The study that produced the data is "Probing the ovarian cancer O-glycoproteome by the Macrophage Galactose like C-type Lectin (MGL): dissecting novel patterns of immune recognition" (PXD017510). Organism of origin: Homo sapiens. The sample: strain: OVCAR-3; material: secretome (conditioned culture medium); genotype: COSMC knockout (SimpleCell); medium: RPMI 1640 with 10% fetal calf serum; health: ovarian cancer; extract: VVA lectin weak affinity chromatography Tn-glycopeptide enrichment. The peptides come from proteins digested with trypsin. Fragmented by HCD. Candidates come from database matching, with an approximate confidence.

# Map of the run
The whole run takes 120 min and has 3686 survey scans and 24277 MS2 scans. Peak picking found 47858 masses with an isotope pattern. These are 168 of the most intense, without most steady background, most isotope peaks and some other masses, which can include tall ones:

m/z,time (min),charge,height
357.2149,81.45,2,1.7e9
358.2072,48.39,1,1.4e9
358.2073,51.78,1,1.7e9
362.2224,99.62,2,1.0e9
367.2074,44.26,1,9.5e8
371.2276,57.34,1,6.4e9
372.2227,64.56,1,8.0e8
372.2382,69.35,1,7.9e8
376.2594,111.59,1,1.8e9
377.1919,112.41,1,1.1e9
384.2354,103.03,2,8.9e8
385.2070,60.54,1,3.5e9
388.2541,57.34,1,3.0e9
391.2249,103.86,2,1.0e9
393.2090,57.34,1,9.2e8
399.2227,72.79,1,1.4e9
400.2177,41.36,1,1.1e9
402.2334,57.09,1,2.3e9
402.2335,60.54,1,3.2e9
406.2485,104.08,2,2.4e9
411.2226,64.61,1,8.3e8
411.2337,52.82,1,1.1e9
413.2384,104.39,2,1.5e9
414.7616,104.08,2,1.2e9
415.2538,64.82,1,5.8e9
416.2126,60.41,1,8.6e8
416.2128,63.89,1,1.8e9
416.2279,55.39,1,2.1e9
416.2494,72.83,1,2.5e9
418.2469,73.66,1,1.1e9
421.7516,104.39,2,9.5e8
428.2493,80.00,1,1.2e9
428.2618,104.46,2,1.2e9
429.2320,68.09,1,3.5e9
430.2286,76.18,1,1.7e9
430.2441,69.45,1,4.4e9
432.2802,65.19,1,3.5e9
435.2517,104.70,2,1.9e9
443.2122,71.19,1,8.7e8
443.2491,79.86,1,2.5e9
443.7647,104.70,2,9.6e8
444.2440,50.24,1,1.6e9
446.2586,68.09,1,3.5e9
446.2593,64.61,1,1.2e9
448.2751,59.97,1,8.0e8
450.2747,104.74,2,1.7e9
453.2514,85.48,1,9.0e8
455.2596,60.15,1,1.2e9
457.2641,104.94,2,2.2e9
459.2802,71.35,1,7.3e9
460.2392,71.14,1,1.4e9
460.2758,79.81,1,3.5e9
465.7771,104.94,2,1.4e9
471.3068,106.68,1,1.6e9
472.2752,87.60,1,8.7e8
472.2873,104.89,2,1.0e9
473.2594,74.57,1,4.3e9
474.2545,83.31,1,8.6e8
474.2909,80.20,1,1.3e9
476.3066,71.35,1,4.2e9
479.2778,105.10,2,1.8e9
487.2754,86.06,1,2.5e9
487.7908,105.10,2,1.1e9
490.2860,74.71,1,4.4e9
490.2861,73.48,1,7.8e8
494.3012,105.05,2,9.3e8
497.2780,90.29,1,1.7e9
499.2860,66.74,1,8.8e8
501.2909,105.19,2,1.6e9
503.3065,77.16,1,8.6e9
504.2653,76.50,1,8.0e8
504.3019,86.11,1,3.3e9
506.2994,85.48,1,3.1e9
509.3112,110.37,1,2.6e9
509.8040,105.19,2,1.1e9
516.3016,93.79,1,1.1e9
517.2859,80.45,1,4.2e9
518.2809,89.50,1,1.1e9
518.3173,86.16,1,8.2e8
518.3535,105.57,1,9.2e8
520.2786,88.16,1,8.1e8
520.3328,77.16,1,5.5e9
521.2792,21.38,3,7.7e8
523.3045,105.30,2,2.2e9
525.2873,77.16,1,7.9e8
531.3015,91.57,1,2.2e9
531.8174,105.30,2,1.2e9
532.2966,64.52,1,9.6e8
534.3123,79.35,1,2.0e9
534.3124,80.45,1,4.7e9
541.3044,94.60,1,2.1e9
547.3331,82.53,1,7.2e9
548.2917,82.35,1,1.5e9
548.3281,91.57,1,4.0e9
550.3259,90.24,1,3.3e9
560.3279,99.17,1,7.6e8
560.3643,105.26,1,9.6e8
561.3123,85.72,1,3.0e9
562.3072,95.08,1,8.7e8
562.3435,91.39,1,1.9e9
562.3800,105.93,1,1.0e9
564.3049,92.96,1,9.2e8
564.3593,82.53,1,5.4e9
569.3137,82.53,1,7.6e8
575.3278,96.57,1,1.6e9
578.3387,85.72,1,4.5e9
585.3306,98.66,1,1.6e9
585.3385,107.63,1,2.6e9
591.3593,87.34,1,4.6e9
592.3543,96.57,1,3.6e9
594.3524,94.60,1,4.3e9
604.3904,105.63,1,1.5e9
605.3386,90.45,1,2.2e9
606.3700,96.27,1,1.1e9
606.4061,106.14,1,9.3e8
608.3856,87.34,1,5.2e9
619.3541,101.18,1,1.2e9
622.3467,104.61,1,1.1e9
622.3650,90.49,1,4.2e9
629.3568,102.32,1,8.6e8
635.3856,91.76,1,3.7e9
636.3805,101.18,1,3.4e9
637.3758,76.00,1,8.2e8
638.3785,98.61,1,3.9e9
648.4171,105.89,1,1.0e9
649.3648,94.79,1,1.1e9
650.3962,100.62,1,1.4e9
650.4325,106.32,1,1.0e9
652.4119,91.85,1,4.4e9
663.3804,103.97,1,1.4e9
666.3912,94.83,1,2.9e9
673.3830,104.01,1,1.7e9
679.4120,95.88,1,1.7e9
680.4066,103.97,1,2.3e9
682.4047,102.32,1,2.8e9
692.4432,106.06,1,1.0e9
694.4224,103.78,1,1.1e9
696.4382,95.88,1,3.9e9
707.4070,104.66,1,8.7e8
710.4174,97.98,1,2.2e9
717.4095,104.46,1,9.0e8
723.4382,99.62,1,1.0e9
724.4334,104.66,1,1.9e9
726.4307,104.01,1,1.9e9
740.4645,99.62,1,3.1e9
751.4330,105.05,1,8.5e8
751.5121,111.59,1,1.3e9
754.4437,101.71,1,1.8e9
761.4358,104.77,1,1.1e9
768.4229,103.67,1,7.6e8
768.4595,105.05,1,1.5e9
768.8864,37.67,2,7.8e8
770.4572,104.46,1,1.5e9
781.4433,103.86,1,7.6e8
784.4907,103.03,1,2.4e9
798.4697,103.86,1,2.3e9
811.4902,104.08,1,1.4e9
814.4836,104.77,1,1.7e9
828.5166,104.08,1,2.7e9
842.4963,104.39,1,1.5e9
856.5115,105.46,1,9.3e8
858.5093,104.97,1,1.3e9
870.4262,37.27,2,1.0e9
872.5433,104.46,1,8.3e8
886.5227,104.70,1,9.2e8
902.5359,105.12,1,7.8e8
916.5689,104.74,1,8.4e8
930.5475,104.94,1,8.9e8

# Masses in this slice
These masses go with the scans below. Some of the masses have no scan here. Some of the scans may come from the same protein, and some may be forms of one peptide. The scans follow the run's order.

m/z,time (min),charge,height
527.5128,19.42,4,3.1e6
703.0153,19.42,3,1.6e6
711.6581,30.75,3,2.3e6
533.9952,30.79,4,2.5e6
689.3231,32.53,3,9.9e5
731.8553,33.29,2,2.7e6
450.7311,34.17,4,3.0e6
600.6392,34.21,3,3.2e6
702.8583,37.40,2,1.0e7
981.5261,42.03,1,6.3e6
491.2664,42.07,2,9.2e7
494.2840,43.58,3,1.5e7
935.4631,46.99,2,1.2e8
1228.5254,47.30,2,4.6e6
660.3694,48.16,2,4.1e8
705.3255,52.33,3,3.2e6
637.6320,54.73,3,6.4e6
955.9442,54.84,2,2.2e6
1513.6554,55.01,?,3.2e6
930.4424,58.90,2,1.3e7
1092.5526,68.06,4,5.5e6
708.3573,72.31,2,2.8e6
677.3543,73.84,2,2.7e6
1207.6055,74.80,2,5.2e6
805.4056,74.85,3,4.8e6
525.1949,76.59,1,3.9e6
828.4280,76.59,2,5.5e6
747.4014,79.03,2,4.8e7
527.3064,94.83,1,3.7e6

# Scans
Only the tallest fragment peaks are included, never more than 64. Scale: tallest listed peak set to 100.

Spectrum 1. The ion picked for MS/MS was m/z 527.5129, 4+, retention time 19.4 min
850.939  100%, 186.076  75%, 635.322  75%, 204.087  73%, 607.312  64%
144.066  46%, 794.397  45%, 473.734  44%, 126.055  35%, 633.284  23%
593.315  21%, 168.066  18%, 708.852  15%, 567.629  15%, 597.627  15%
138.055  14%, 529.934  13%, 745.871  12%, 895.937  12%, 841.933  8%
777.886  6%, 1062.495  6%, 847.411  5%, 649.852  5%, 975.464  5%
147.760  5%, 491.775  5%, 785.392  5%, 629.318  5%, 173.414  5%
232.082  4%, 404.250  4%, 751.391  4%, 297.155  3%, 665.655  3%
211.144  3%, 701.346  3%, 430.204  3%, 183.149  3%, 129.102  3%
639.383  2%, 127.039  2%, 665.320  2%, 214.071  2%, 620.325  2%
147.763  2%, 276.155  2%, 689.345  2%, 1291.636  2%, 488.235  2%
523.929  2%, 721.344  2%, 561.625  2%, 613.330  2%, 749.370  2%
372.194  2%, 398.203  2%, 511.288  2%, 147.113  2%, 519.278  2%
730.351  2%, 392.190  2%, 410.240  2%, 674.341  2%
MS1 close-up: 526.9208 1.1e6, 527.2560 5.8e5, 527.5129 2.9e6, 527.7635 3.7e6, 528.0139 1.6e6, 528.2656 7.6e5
Annotation: 147.113 [y1] | 276.155 [y2] | 404.250 [y3] | 519.278 [y4] | 620.325 [y5] | 749.370 [y6] | 975.464 [y8] | 488.235 [y8 2+] | 1062.495 [y9] | 1291.636 [y11] | 745.871 [y13 2+] | 794.397 [y14 2+] | 529.934 [y14 3+] | 211.144 [b2] | 410.240 [b4] | 511.288 [b5] | 639.383 [b6] | 777.886 [b14 2+] | 129.102 [y1-H2O] | 701.346 [y12-H2O 2+] | 785.392 [y14-H2O 2+] | 183.149 [a2] | 138.055 [HexNAc fragment] | 144.066 [HexNAc fragment] | 168.066 [HexNAc-2H2O] | 186.076 [HexNAc-H2O] | 204.087 [HexNAc] | 567.629 [Y0 3+] | 635.322 [Y1 3+] | 850.939 [Y0 2+] | 297.155 [internal PAQ] | 398.203 [internal PAQT] | 613.330 [internal PAQTKS]
Assignment: IPAQTKSPEETDKEK and O-linked sugar of composition HexNAc2 (+406.159 Da), position not fixed by the fragments
Confidence: highly likely, 90%
Protein: Syndecan-2 (SDC2, P34741)

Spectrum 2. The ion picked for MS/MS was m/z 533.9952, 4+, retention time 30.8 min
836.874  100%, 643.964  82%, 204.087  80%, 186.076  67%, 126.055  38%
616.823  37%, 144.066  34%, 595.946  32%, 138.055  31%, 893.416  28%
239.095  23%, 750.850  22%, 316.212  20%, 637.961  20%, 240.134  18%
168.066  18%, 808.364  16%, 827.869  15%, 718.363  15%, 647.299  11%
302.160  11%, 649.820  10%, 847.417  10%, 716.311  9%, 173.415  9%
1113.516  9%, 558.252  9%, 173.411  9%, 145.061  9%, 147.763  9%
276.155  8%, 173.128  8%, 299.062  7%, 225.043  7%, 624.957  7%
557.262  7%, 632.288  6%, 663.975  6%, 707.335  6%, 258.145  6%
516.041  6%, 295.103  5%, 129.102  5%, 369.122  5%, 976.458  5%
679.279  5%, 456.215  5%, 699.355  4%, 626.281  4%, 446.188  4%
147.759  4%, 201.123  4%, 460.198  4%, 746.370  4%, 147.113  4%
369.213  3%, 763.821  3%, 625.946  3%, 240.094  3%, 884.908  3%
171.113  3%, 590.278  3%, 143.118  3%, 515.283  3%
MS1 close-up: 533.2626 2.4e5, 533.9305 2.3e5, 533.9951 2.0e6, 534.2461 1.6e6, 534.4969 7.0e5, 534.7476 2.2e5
Annotation: 147.113 [y1] | 276.155 [y2] | 647.299 [y5] | 746.370 [y6] | 847.417 [y7] | 976.458 [y8] | 1113.516 [y9] | 557.262 [y9 2+] | 649.820 [y11 2+] | 707.335 [y12 2+] | 750.850 [y13 2+] | 808.364 [y14 2+] | 836.874 [y15 2+] | 558.252 [y15 3+] | 893.416 [y16 2+] | 595.946 [y16 3+] | 624.957 [y17 3+] | 145.061 [b2] | 258.145 [b3] | 827.869 [b16 2+] | 129.102 [y1-H2O] | 884.908 [y16-NH3 2+] | 240.134 [b3-H2O] | 138.055 [HexNAc fragment] | 144.066 [HexNAc fragment] | 168.066 [HexNAc-2H2O] | 186.076 [HexNAc-H2O] | 204.087 [HexNAc] | 643.964 [Y0 3+] | 143.118 [internal LG-CO] | 171.113 [internal LG] | 173.128 [internal SL-CO] | 201.123 [internal SL]
Assignment: GSLGDSDGKHETVNQEEK and O-linked sugar of composition HexNAc1 (+203.079 Da), position not fixed by the fragments
Confidence: highly likely, 90%
Protein: Ephrin-B1 (EFNB1, P98172)

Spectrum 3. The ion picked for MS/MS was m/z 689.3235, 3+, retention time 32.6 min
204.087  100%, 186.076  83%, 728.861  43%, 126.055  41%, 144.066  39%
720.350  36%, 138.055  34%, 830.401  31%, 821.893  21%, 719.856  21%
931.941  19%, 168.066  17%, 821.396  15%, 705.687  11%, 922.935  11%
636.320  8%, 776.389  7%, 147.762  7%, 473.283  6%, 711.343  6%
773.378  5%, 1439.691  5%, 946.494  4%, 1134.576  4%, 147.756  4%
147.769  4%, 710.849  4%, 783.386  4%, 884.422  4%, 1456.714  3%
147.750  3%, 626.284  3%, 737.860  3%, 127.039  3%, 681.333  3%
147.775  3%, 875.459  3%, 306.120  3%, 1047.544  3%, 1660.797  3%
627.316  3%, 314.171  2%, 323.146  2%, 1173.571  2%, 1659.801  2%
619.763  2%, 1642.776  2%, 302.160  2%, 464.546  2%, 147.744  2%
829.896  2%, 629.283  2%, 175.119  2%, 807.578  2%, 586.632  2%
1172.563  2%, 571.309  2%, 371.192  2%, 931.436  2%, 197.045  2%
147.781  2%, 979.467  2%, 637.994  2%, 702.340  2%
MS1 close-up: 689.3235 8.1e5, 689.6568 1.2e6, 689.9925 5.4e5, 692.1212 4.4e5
Annotation: 175.119 [y1] | 473.283 [y4] | 776.389 [y7] | 875.459 [y8] | 946.494 [y9] | 1047.544 [y10] | 1134.576 [y11] | 636.320 [y12 2+] | 323.146 [b3] | 681.333 [b7] | 627.316 [y12-H2O 2+] | 306.120 [b3-NH3] | 138.055 [HexNAc fragment] | 144.066 [HexNAc fragment] | 168.066 [HexNAc-2H2O] | 186.076 [HexNAc-H2O] | 204.087 [HexNAc] | 728.861 [Y0 2+] | 830.401 [Y1 2+] | 1456.714 [Y0] | 1659.801 [Y1] | 1660.797 [Y1 isotope]
Assignment: QGHSTAVTSDLNAR and O-linked sugar of composition HexNAc3 (+609.238 Da), position not fixed by the fragments
Confidence: highly likely, 90%
Protein: Olfactomedin-like protein 2B (OLFML2B, Q68BL8)

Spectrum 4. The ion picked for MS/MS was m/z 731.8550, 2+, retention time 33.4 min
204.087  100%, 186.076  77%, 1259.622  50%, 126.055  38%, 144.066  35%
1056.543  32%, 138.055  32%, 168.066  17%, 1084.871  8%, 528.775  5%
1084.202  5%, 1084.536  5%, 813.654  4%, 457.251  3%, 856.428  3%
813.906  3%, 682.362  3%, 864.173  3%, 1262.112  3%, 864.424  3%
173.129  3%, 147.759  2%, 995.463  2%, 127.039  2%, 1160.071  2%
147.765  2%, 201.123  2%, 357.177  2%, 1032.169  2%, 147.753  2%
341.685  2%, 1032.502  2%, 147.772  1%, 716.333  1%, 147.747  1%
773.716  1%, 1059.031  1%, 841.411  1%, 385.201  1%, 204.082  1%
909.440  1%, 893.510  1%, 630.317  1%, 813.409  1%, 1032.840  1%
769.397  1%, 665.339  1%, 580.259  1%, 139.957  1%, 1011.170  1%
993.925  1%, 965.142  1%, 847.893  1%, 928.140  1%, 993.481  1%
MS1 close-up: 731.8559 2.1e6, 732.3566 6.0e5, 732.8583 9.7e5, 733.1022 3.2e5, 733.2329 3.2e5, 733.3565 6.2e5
Annotation: 457.251 [y4] | 682.362 [y6] | 341.685 [y6 2+] | 769.397 [y7] | 385.201 [y7 2+] | 856.428 [y8] | 201.123 [b2] | 665.339 [y6-NH3] | 357.177 [b4-H2O] | 864.424 [b9-H2O] | 173.129 [a2] | 138.055 [HexNAc fragment] | 144.066 [HexNAc fragment] | 168.066 [HexNAc-2H2O] | 186.076 [HexNAc-H2O] | 204.087 [HexNAc] | 528.775 [Y0 2+] | 630.317 [Y1 2+] | 1056.543 [Y0] | 1259.622 [Y1]
Assignment: SISSPQPGQR, carrying O-linked sugar of composition HexNAc2 (+406.159 Da) at an undetermined site
Confidence: highly likely, 90%
Protein: Leucine-rich repeat neuronal protein 4 (LRRN4, Q8WUT4)

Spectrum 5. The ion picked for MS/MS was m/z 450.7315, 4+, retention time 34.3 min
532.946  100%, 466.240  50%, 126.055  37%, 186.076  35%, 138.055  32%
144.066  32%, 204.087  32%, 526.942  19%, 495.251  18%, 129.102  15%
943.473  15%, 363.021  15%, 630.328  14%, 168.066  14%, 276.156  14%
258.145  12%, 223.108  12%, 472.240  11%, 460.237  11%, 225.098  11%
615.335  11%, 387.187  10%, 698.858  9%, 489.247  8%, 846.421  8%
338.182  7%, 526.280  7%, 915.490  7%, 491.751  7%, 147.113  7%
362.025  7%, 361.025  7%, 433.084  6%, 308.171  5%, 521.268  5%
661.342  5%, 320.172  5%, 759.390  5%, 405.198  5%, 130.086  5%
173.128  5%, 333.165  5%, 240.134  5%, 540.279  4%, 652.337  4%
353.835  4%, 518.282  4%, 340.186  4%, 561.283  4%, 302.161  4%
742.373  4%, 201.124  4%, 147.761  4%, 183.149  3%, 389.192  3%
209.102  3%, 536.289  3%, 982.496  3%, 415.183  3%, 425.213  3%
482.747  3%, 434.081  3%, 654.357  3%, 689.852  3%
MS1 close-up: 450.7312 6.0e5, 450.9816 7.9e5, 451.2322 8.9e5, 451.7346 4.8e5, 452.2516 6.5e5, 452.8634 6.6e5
Annotation: 147.113 [y1] | 276.156 [y2] | 405.198 [y3] | 518.282 [y4] | 615.335 [y5] | 308.171 [y5 2+] | 759.390 [y7] | 846.421 [y8] | 943.473 [y9] | 472.240 [y9 2+] | 536.289 [y10 2+] | 630.328 [y12 2+] | 698.858 [y13 2+] | 466.240 [y13 3+] | 742.373 [y14 2+] | 495.251 [y14 3+] | 201.124 [b2] | 338.182 [b3] | 425.213 [b4] | 654.357 [b6] | 982.496 [b10] | 491.751 [b10 2+] | 540.279 [b11 2+] | 661.342 [b13 2+] | 129.102 [y1-H2O] | 130.086 [y1-NH3] | 258.145 [y2-H2O] | 387.187 [y3-H2O] | 689.852 [y13-H2O 2+] | 320.172 [b3-H2O] | 482.747 [b10-H2O 2+] | 652.337 [b13-H2O 2+] | 173.128 [a2] | 138.055 [HexNAc fragment] | 144.066 [HexNAc fragment] | 168.066 [HexNAc-2H2O] | 186.076 [HexNAc-H2O] | 204.087 [HexNAc] | 532.946 [Y0 3+] | 225.098 [internal SH] | 340.186 [internal PLE]
Assignment: LSHSTKPSGSPLEEK + O-linked sugar of composition HexNAc1 (+203.079 Da) (site open)
Confidence: highly likely, 90%
Protein: Matrilin-2 (MATN2, O00339)

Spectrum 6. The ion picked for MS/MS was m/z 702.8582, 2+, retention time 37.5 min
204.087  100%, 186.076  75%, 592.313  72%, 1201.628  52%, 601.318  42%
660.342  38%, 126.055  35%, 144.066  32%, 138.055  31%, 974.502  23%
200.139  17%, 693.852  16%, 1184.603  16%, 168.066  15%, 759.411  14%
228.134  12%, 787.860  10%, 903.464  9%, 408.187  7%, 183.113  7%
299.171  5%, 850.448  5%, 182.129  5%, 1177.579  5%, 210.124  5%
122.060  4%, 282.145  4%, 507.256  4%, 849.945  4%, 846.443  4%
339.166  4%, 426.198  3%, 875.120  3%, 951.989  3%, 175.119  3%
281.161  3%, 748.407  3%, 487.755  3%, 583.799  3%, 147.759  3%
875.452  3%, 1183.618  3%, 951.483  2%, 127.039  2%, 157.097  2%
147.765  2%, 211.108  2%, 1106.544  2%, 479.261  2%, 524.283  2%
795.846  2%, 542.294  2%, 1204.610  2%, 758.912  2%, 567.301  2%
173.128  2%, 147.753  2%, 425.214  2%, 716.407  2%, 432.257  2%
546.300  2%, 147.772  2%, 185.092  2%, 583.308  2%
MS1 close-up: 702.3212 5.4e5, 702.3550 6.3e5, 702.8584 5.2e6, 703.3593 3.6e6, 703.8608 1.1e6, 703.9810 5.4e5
Annotation: 175.119 [y1] | 432.257 [y4] | 546.300 [y5] | 660.342 [y7] | 759.411 [y8] | 846.443 [y9] | 903.464 [y10] | 974.502 [y11] | 487.755 [y11 2+] | 228.134 [b2] | 299.171 [b3] | 542.294 [b6] | 210.124 [b2-H2O] | 211.108 [b2-NH3] | 281.161 [b3-H2O] | 282.145 [b3-NH3] | 339.166 [b4-NH3] | 425.214 [b5-H2O] | 426.198 [b5-NH3] | 524.283 [b6-H2O] | 200.139 [a2] | 138.055 [HexNAc fragment] | 144.066 [HexNAc fragment] | 168.066 [HexNAc-2H2O] | 186.076 [HexNAc-H2O] | 204.087 [HexNAc] | 601.318 [Y0 2+] | 1201.628 [Y0] | 157.097 [internal VG]
Assignment: QVAGSVGGNTGVR plus O-linked sugar of composition HexNAc1 (+203.079 Da), site not determined
Confidence: highly likely, 90%
Protein: Transmembrane protein 132A (TMEM132A, Q24JP5)

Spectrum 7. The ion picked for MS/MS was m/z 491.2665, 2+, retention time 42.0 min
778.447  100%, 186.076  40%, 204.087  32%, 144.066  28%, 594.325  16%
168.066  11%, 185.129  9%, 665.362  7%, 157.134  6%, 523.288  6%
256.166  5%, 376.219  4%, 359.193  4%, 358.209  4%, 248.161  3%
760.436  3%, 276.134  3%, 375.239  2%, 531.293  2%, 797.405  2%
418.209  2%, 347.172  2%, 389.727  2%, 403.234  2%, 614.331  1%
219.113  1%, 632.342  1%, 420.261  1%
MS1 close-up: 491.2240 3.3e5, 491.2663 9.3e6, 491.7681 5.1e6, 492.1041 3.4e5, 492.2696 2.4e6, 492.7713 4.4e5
Annotation: none
Assignment: not identified

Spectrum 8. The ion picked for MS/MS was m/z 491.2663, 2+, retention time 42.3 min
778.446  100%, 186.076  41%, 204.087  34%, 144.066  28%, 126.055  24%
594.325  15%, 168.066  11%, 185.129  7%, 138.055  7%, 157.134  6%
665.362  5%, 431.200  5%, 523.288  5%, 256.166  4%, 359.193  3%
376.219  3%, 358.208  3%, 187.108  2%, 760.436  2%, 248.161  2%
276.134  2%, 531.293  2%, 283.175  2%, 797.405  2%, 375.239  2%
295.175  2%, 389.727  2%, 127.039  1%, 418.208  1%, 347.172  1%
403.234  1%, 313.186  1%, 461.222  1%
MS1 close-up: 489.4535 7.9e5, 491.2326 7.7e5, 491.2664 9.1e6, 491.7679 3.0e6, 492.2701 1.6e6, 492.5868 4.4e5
Annotation: 248.161 [y2] | 376.219 [y3] | 523.288 [y4] | 594.325 [y5] | 665.362 [y6] | 185.129 [b2] | 256.166 [b3] | 403.234 [b4] | 531.293 [b5] | 358.208 [y3-H2O] | 359.193 [y3-NH3] | 157.134 [a2] | 375.239 [a4] | 138.055 [HexNAc fragment] | 144.066 [HexNAc fragment] | 168.066 [HexNAc-2H2O] | 186.076 [HexNAc-H2O] | 204.087 [HexNAc] | 389.727 [Y0 2+] | 778.446 [Y0] | 276.134 [internal FQ] | 347.172 [internal AFQ] | 418.208 [internal AAFQ]
Assignment: IAAFQT[Glycan:O-HexNAc1]K
Confidence: highly likely, 90%
Protein: Protein HEG homolog 1 (HEG1, Q9ULI3)

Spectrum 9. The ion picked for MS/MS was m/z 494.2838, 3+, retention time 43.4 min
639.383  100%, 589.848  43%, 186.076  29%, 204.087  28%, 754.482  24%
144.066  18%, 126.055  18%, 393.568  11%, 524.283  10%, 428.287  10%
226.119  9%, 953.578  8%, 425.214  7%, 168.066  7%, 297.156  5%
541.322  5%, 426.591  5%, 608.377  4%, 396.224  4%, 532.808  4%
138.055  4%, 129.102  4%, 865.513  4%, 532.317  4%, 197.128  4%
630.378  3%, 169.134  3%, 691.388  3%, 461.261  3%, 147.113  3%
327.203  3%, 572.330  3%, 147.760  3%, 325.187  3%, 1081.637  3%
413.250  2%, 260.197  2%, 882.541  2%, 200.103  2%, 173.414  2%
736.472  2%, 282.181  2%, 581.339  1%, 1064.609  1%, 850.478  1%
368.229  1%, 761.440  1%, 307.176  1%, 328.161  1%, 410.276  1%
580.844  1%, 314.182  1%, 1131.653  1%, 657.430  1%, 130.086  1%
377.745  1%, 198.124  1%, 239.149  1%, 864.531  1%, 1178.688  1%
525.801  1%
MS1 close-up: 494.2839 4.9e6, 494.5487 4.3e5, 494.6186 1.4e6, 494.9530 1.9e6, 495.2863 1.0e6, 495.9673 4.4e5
Annotation: none
Assignment: unassigned

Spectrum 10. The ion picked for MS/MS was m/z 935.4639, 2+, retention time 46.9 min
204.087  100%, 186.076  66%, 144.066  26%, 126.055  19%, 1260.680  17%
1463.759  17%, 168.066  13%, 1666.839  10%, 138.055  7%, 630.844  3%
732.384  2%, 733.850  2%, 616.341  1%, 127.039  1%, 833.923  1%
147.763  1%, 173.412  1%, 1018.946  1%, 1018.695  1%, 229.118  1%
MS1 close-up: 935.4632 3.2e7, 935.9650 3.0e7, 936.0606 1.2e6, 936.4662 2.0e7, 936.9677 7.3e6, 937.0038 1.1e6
Annotation: none
Assignment: no confident match

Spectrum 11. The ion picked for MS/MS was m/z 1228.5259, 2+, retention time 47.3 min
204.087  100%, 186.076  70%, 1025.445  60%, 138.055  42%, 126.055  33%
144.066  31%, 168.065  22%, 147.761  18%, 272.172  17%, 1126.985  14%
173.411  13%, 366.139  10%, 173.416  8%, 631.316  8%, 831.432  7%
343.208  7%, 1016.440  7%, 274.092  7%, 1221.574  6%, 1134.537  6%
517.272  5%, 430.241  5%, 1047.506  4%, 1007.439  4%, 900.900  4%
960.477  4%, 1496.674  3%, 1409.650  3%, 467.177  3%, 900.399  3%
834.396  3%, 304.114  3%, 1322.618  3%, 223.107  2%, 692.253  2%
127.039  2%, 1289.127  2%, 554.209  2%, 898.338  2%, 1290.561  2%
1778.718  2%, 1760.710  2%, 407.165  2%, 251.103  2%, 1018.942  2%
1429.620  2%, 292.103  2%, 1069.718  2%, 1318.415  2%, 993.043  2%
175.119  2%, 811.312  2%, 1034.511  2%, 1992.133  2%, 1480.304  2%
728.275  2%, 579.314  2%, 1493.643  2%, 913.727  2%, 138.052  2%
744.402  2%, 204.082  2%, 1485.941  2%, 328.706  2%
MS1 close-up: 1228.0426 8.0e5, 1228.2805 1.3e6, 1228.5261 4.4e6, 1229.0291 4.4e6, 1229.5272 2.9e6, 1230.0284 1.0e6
Annotation: 175.119 [y1] | 272.172 [y2] | 343.208 [y3] | 430.241 [y4] | 517.272 [y5] | 631.316 [y6] | 744.402 [y7] | 831.432 [y8] | 960.477 [y9] | 1047.506 [y10] | 1134.537 [y11] | 1221.574 [y12] | 1322.618 [y13] | 1409.650 [y14] | 251.103 [b2] | 467.177 [b4] | 223.107 [a2]
Assignment: SYSES[HexNAc]S[HexNAc]STSSSESLNSSAPR
Confidence: less likely, 15%
Runners-up: SYSESS[HexNAc]S[HexNAc]TSSSESLNSSAPR, less likely, 10%; SYS[HexNAc]ES[HexNAc]SSTSSSESLNSSAPR, less likely, 10%
Protein: Protein HEG homolog 1 (HEG1, Q9ULI3), if the peptide is right

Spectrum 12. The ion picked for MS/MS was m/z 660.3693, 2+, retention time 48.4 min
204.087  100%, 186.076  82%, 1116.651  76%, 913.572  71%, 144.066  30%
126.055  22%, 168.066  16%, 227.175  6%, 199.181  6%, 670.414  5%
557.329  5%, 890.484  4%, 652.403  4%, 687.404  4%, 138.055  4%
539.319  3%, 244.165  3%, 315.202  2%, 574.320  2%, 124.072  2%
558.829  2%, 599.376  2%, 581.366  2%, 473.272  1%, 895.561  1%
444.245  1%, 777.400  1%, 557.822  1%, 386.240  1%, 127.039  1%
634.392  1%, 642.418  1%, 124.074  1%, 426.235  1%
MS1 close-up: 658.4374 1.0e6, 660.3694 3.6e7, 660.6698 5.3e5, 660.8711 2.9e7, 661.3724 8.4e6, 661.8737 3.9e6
Annotation: none
Assignment: not identified

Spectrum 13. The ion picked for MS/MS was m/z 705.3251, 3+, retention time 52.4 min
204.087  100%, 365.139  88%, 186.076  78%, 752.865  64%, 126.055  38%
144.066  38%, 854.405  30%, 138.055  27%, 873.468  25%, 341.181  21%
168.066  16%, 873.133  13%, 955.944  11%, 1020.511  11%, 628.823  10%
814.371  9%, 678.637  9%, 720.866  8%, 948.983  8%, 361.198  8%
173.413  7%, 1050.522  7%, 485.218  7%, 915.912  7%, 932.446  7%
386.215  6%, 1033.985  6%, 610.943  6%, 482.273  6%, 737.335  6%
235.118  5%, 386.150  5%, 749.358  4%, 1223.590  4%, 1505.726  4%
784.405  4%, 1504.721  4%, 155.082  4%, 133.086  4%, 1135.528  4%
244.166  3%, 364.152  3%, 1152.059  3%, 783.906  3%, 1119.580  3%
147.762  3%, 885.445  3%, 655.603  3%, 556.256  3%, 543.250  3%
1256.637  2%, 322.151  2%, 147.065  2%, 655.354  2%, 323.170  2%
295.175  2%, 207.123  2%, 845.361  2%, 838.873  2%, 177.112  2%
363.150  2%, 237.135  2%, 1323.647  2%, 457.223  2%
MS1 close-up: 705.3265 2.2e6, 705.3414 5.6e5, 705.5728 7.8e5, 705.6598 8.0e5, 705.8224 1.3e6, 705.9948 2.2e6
Annotation: 386.215 [y4] | 749.358 [y7] | 1020.511 [y10] | 1119.580 [y11] | 1256.637 [y12] | 628.823 [y12 2+] | 386.150 [b3] | 485.218 [b4] | 556.256 [b5] | 932.446 [y9-NH3] | 322.151 [b3-CH4SO] | 457.223 [a4] | 138.055 [HexNAc fragment] | 144.066 [HexNAc fragment] | 168.066 [HexNAc-2H2O] | 186.076 [HexNAc-H2O] | 204.087 [HexNAc] | 752.865 [Y0 2+] | 854.405 [Y1 2+] | 1504.721 [Y0] | 155.082 [internal GP] | 237.135 [internal HV] | 364.152 [internal FTD] | 1505.726 [Y0 isotope]
Assignment: TM[Oxidation]HVATVFTDGGPR plus O-linked sugar of composition HexNAc3 (+609.238 Da), site not determined
Confidence: highly likely, 90%
Protein: Protein HEG homolog 1 (HEG1, Q9ULI3)

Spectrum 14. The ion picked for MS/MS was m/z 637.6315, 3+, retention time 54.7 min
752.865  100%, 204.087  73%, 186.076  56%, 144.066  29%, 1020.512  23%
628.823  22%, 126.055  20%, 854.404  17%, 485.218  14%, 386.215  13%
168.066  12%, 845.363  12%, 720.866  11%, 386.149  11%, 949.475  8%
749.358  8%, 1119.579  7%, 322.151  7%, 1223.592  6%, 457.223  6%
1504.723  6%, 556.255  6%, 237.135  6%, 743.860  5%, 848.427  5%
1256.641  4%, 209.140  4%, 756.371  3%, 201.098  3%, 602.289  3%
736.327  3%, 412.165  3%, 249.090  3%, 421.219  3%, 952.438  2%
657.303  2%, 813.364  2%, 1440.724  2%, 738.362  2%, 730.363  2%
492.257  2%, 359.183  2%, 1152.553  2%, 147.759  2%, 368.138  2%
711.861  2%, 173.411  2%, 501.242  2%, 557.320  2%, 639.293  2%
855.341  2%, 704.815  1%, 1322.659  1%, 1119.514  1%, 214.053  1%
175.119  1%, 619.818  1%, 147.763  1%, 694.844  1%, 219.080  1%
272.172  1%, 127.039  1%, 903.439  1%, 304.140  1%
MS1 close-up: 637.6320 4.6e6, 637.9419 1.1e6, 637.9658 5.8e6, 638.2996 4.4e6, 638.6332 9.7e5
Annotation: none
Assignment: no confident match

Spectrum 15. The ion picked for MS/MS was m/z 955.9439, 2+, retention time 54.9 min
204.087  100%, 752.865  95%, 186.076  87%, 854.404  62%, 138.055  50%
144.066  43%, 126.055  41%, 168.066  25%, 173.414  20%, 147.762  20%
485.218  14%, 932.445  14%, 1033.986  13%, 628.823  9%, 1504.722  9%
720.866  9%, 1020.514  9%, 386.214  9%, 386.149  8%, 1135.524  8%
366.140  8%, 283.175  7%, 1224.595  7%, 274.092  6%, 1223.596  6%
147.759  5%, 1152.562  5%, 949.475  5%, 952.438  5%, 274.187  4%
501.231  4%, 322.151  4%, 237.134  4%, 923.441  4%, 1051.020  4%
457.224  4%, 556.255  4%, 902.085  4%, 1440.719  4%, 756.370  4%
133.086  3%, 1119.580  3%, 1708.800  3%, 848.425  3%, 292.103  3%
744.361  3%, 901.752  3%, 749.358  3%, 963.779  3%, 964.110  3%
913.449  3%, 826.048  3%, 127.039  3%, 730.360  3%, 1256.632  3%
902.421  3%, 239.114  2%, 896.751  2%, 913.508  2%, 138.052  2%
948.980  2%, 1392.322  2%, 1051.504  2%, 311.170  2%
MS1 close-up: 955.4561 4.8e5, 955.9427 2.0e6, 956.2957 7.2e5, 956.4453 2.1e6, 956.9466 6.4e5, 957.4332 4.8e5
Annotation: 386.214 [y4] | 952.438 [y7] | 1051.504 [y8] | 386.149 [b3] | 485.218 [b4] | 556.255 [b5] | 322.151 [b3-CH4SO] | 457.224 [a4]
Assignment: TM[Oxidation]HVAT[HexNAc]VFT[HexNAc]DGGPR
Confidence: less likely, 30%
Runners-up: T[HexNAc]M[Oxidation]HVATVFT[HexNAc]DGGPR, less likely, 5%
Protein: Protein HEG homolog 1 (HEG1, Q9ULI3), if the peptide is right

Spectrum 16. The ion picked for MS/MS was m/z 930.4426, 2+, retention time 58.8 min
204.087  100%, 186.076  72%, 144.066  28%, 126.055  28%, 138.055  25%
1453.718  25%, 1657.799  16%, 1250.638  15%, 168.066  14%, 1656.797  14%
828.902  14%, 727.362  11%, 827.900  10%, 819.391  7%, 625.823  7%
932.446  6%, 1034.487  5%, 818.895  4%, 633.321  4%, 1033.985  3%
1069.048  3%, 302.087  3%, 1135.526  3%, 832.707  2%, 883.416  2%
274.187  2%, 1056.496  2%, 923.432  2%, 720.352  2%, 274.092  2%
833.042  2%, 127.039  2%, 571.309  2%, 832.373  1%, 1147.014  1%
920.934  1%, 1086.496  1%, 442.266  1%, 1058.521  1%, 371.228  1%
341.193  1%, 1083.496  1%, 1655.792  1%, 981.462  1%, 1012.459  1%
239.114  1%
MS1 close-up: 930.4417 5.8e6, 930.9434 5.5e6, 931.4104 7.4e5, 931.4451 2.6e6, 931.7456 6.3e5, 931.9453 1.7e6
Annotation: none
Assignment: not identified

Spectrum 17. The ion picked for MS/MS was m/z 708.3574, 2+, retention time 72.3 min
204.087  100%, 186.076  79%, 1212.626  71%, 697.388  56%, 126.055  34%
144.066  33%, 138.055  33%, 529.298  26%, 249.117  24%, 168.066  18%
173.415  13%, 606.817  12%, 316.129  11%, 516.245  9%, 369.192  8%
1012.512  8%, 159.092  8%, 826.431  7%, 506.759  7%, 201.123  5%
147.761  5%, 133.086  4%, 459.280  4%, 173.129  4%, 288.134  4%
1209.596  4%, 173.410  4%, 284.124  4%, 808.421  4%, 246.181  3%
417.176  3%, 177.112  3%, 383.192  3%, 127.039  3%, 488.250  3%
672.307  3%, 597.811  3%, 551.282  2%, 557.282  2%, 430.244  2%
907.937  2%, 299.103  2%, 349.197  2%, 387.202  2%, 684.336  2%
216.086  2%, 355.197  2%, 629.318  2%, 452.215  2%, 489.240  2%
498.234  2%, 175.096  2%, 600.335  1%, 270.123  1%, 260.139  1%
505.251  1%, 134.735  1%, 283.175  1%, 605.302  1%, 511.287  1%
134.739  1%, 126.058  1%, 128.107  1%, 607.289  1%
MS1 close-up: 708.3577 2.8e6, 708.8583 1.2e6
Annotation: 246.181 [y2] | 529.298 [y5] | 600.335 [y6] | 697.388 [y7] | 349.197 [y7 2+] | 826.431 [y8] | 1012.512 [y9] | 506.759 [y9 2+] | 557.282 [y10 2+] | 201.123 [b2] | 387.202 [b3] | 516.245 [b4] | 684.336 [b6] | 511.287 [y5-H2O] | 808.421 [y8-H2O] | 369.192 [b3-H2O] | 498.234 [b4-H2O] | 173.129 [a2] | 488.250 [a4] | 138.055 [HexNAc fragment] | 144.066 [HexNAc fragment] | 168.066 [HexNAc-2H2O] | 186.076 [HexNAc-H2O] | 204.087 [HexNAc] | 606.817 [Y0 2+] | 1212.626 [Y0] | 260.139 [internal TW-CO] | 270.123 [internal TW-H2O] | 284.124 [internal PGE] | 288.134 [internal TW] | 316.129 [internal WE] | 383.192 [internal PGEV] | 417.176 [internal TWE] | 452.215 [internal PAPGE] | 551.282 [internal PAPGEV] | 159.092 [imm W]
Assignment: VT[Glycan:O-HexNAc1]WEPAPGEVK
Confidence: highly likely, 90%
Protein: Collagen alpha-1(XII) chain (COL12A1, Q99715)

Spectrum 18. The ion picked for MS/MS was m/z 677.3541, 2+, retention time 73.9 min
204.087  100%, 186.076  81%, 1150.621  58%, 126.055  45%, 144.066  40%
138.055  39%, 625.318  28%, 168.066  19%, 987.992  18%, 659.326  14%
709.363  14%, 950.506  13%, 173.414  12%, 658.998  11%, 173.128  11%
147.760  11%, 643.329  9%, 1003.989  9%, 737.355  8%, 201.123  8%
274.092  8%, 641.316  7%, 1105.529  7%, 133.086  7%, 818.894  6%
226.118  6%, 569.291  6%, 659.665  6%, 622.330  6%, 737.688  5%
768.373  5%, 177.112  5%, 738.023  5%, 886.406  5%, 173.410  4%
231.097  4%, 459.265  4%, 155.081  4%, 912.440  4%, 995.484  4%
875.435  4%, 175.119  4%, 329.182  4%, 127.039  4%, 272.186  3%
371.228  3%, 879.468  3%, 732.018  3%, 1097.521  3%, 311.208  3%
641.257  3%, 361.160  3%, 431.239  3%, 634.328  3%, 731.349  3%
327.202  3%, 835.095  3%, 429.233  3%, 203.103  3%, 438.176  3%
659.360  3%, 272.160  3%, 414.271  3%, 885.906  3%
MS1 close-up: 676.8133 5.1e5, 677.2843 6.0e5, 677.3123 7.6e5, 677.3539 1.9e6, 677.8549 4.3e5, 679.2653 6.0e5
Annotation: 175.119 [y1] | 459.265 [y4] | 622.330 [y5] | 709.363 [y6] | 879.468 [y8] | 950.506 [y9] | 201.123 [b2] | 272.160 [b3] | 329.182 [b4] | 173.128 [a2] | 138.055 [HexNAc fragment] | 144.066 [HexNAc fragment] | 168.066 [HexNAc-2H2O] | 186.076 [HexNAc-H2O] | 204.087 [HexNAc] | 1150.621 [Y0]
Assignment: SIAGISYGQVR plus O-linked sugar of composition HexNAc1 (+203.079 Da), site not determined
Confidence: highly likely, 90%
Protein: Protein HEG homolog 1 (HEG1, Q9ULI3)

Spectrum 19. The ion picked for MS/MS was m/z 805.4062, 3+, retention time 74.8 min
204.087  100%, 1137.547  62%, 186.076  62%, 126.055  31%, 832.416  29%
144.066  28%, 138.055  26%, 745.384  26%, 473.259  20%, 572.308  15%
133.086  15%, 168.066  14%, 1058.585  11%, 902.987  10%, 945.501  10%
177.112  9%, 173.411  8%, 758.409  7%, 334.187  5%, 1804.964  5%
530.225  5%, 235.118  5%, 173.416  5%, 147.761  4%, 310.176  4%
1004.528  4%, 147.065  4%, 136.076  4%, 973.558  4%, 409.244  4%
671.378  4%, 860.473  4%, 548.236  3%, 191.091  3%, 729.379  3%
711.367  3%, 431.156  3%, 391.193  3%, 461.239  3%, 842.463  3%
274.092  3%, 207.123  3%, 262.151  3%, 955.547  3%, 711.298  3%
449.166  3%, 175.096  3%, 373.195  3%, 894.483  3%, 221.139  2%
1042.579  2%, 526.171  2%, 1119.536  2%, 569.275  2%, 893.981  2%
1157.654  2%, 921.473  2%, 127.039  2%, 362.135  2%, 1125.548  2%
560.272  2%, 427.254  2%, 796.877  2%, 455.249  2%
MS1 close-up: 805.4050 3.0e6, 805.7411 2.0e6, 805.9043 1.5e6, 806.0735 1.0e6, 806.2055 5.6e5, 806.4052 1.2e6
Annotation: 262.151 [y2] | 391.193 [y3] | 745.384 [y7] | 373.195 [y7 2+] | 832.416 [y8] | 945.501 [y9] | 1058.585 [y10] | 860.473 [b9] | 973.558 [b10] | 729.379 [b8-H2O] | 842.463 [b9-H2O] | 955.547 [b10-H2O] | 1042.579 [b11-H2O] | 138.055 [HexNAc fragment] | 144.066 [HexNAc fragment] | 168.066 [HexNAc-2H2O] | 186.076 [HexNAc-H2O] | 204.087 [HexNAc] | 902.987 [Y0 2+] | 1004.528 [Y1 2+] | 1804.964 [Y0]
Assignment: IATTSSSVLLSPSAVESR and O-linked sugar of composition HexNAc3 (+609.238 Da), position not fixed by the fragments
Confidence: highly likely, 90%
Protein: Protein HEG homolog 1 (HEG1, Q9ULI3)

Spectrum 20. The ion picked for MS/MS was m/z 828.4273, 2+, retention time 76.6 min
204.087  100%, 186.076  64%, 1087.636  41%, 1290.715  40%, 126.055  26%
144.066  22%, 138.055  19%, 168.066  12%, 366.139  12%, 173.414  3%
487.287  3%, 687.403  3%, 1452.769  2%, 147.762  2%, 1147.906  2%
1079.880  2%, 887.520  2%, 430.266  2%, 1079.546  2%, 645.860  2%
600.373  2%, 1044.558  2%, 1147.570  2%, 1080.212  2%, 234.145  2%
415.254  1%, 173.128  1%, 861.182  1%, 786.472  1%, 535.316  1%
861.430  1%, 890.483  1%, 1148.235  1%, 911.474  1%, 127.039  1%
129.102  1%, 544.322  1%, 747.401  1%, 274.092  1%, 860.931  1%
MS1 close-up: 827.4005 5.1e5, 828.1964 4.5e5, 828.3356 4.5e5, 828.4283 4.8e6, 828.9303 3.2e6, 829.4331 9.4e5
Annotation: 234.145 [y2] | 430.266 [y4] | 487.287 [y5] | 600.373 [y6] | 687.403 [y7] | 786.472 [y8] | 887.520 [y9] | 129.102 [y1-H2O] | 173.128 [a2] | 138.055 [HexNAc fragment] | 144.066 [HexNAc fragment] | 168.066 [HexNAc-2H2O] | 186.076 [HexNAc-H2O] | 204.087 [HexNAc] | 366.139 [HexHexNAc] | 544.322 [Y0 2+] | 645.860 [Y1 2+] | 1087.636 [Y0] | 1290.715 [Y1]
Assignment: SLTVSLGPVSK and O-linked sugar of composition HexNAc2Hex1 (+568.212 Da), position not fixed by the fragments
Confidence: highly likely, 90%
Protein: Protein HEG homolog 1 (HEG1, Q9ULI3)

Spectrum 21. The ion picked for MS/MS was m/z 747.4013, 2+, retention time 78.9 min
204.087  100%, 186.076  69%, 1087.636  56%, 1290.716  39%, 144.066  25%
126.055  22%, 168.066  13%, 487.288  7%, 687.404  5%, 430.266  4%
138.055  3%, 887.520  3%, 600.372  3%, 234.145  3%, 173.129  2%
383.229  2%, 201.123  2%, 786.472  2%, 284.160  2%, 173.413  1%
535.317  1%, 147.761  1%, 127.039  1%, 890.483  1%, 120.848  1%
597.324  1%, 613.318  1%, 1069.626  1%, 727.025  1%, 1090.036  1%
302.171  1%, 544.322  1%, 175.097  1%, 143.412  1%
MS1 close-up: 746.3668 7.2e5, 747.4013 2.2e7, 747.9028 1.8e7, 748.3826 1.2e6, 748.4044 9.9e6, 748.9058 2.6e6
Annotation: none
Assignment: no peptide assigned

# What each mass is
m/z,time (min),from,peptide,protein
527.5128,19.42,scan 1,"IPAQTKSPEETDKEK plus O-linked sugar of composition HexNAc2 (+406.159 Da), site not determined",SDC2
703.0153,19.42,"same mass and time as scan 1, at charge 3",IPAQTKSPEETDKEK + O-linked sugar of composition HexNAc2 (+406.159 Da) (site open),SDC2
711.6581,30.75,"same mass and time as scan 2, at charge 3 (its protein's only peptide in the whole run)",GSLGDSDGKHETVNQEEK with O-linked sugar of composition HexNAc1 (+203.079 Da); the site is not settled,EFNB1 (rests on one peptide)
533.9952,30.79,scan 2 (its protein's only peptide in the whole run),"GSLGDSDGKHETVNQEEK, carrying O-linked sugar of composition HexNAc1 (+203.079 Da) at an undetermined site",EFNB1 (rests on one peptide)
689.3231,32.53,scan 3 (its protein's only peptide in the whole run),QGHSTAVTSDLNAR with O-linked sugar of composition HexNAc3 (+609.238 Da) (unlocalised),OLFML2B (rests on one peptide)
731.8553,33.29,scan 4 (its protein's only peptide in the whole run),"SISSPQPGQR and O-linked sugar of composition HexNAc2 (+406.159 Da), position not fixed by the fragments",LRRN4 (rests on one peptide)
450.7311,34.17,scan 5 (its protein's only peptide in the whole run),LSHSTKPSGSPLEEK with O-linked sugar of composition HexNAc1 (+203.079 Da); the site is not settled,MATN2 (rests on one peptide)
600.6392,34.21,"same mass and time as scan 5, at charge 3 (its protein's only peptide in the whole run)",LSHSTKPSGSPLEEK with O-linked sugar of composition HexNAc1 (+203.079 Da) (unlocalised),MATN2 (rests on one peptide)
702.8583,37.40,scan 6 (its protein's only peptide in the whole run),QVAGSVGGNTGVR with O-linked sugar of composition HexNAc1 (+203.079 Da) (unlocalised),TMEM132A (rests on one peptide)
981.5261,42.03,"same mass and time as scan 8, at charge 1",IAAFQT[Glycan:O-HexNAc1]K,HEG1
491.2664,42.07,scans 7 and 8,IAAFQT[Glycan:O-HexNAc1]K,HEG1
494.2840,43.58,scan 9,unassigned,-
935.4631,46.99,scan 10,unassigned,-
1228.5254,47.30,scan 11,SYSES[HexNAc]S[HexNAc]STSSSESLNSSAPR (only a guess),"HEG1, if the peptide is right"
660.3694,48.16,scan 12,unassigned,-
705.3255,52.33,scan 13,"TM[Oxidation]HVATVFTDGGPR, carrying O-linked sugar of composition HexNAc3 (+609.238 Da) at an undetermined site",HEG1
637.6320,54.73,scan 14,unassigned,-
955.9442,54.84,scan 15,TM[Oxidation]HVAT[HexNAc]VFT[HexNAc]DGGPR (only a guess),"HEG1, if the peptide is right"
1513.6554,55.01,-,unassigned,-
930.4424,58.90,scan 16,unassigned,-
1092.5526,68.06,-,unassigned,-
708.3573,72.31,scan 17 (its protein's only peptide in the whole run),VT[Glycan:O-HexNAc1]WEPAPGEVK,COL12A1 (rests on one peptide)
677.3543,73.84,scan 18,"SIAGISYGQVR, carrying O-linked sugar of composition HexNAc1 (+203.079 Da) at an undetermined site",HEG1
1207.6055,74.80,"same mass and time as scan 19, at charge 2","IATTSSSVLLSPSAVESR and O-linked sugar of composition HexNAc3 (+609.238 Da), position not fixed by the fragments",HEG1
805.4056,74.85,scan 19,"IATTSSSVLLSPSAVESR, carrying O-linked sugar of composition HexNAc3 (+609.238 Da) at an undetermined site",HEG1
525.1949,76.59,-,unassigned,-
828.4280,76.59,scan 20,"SLTVSLGPVSK and O-linked sugar of composition HexNAc2Hex1 (+568.212 Da), position not fixed by the fragments",HEG1
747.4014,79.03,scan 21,unassigned,-
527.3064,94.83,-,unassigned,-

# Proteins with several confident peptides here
- Scans 8, 13, 18, 19 and 20: 5 peptides of Protein HEG homolog 1 (HEG1, Q9ULI3). These scans cover residues 221-227, 328-341, 345-355, 365-382 and 529-539 of its 1381 residues. Scans 11 and 15 may belong here too.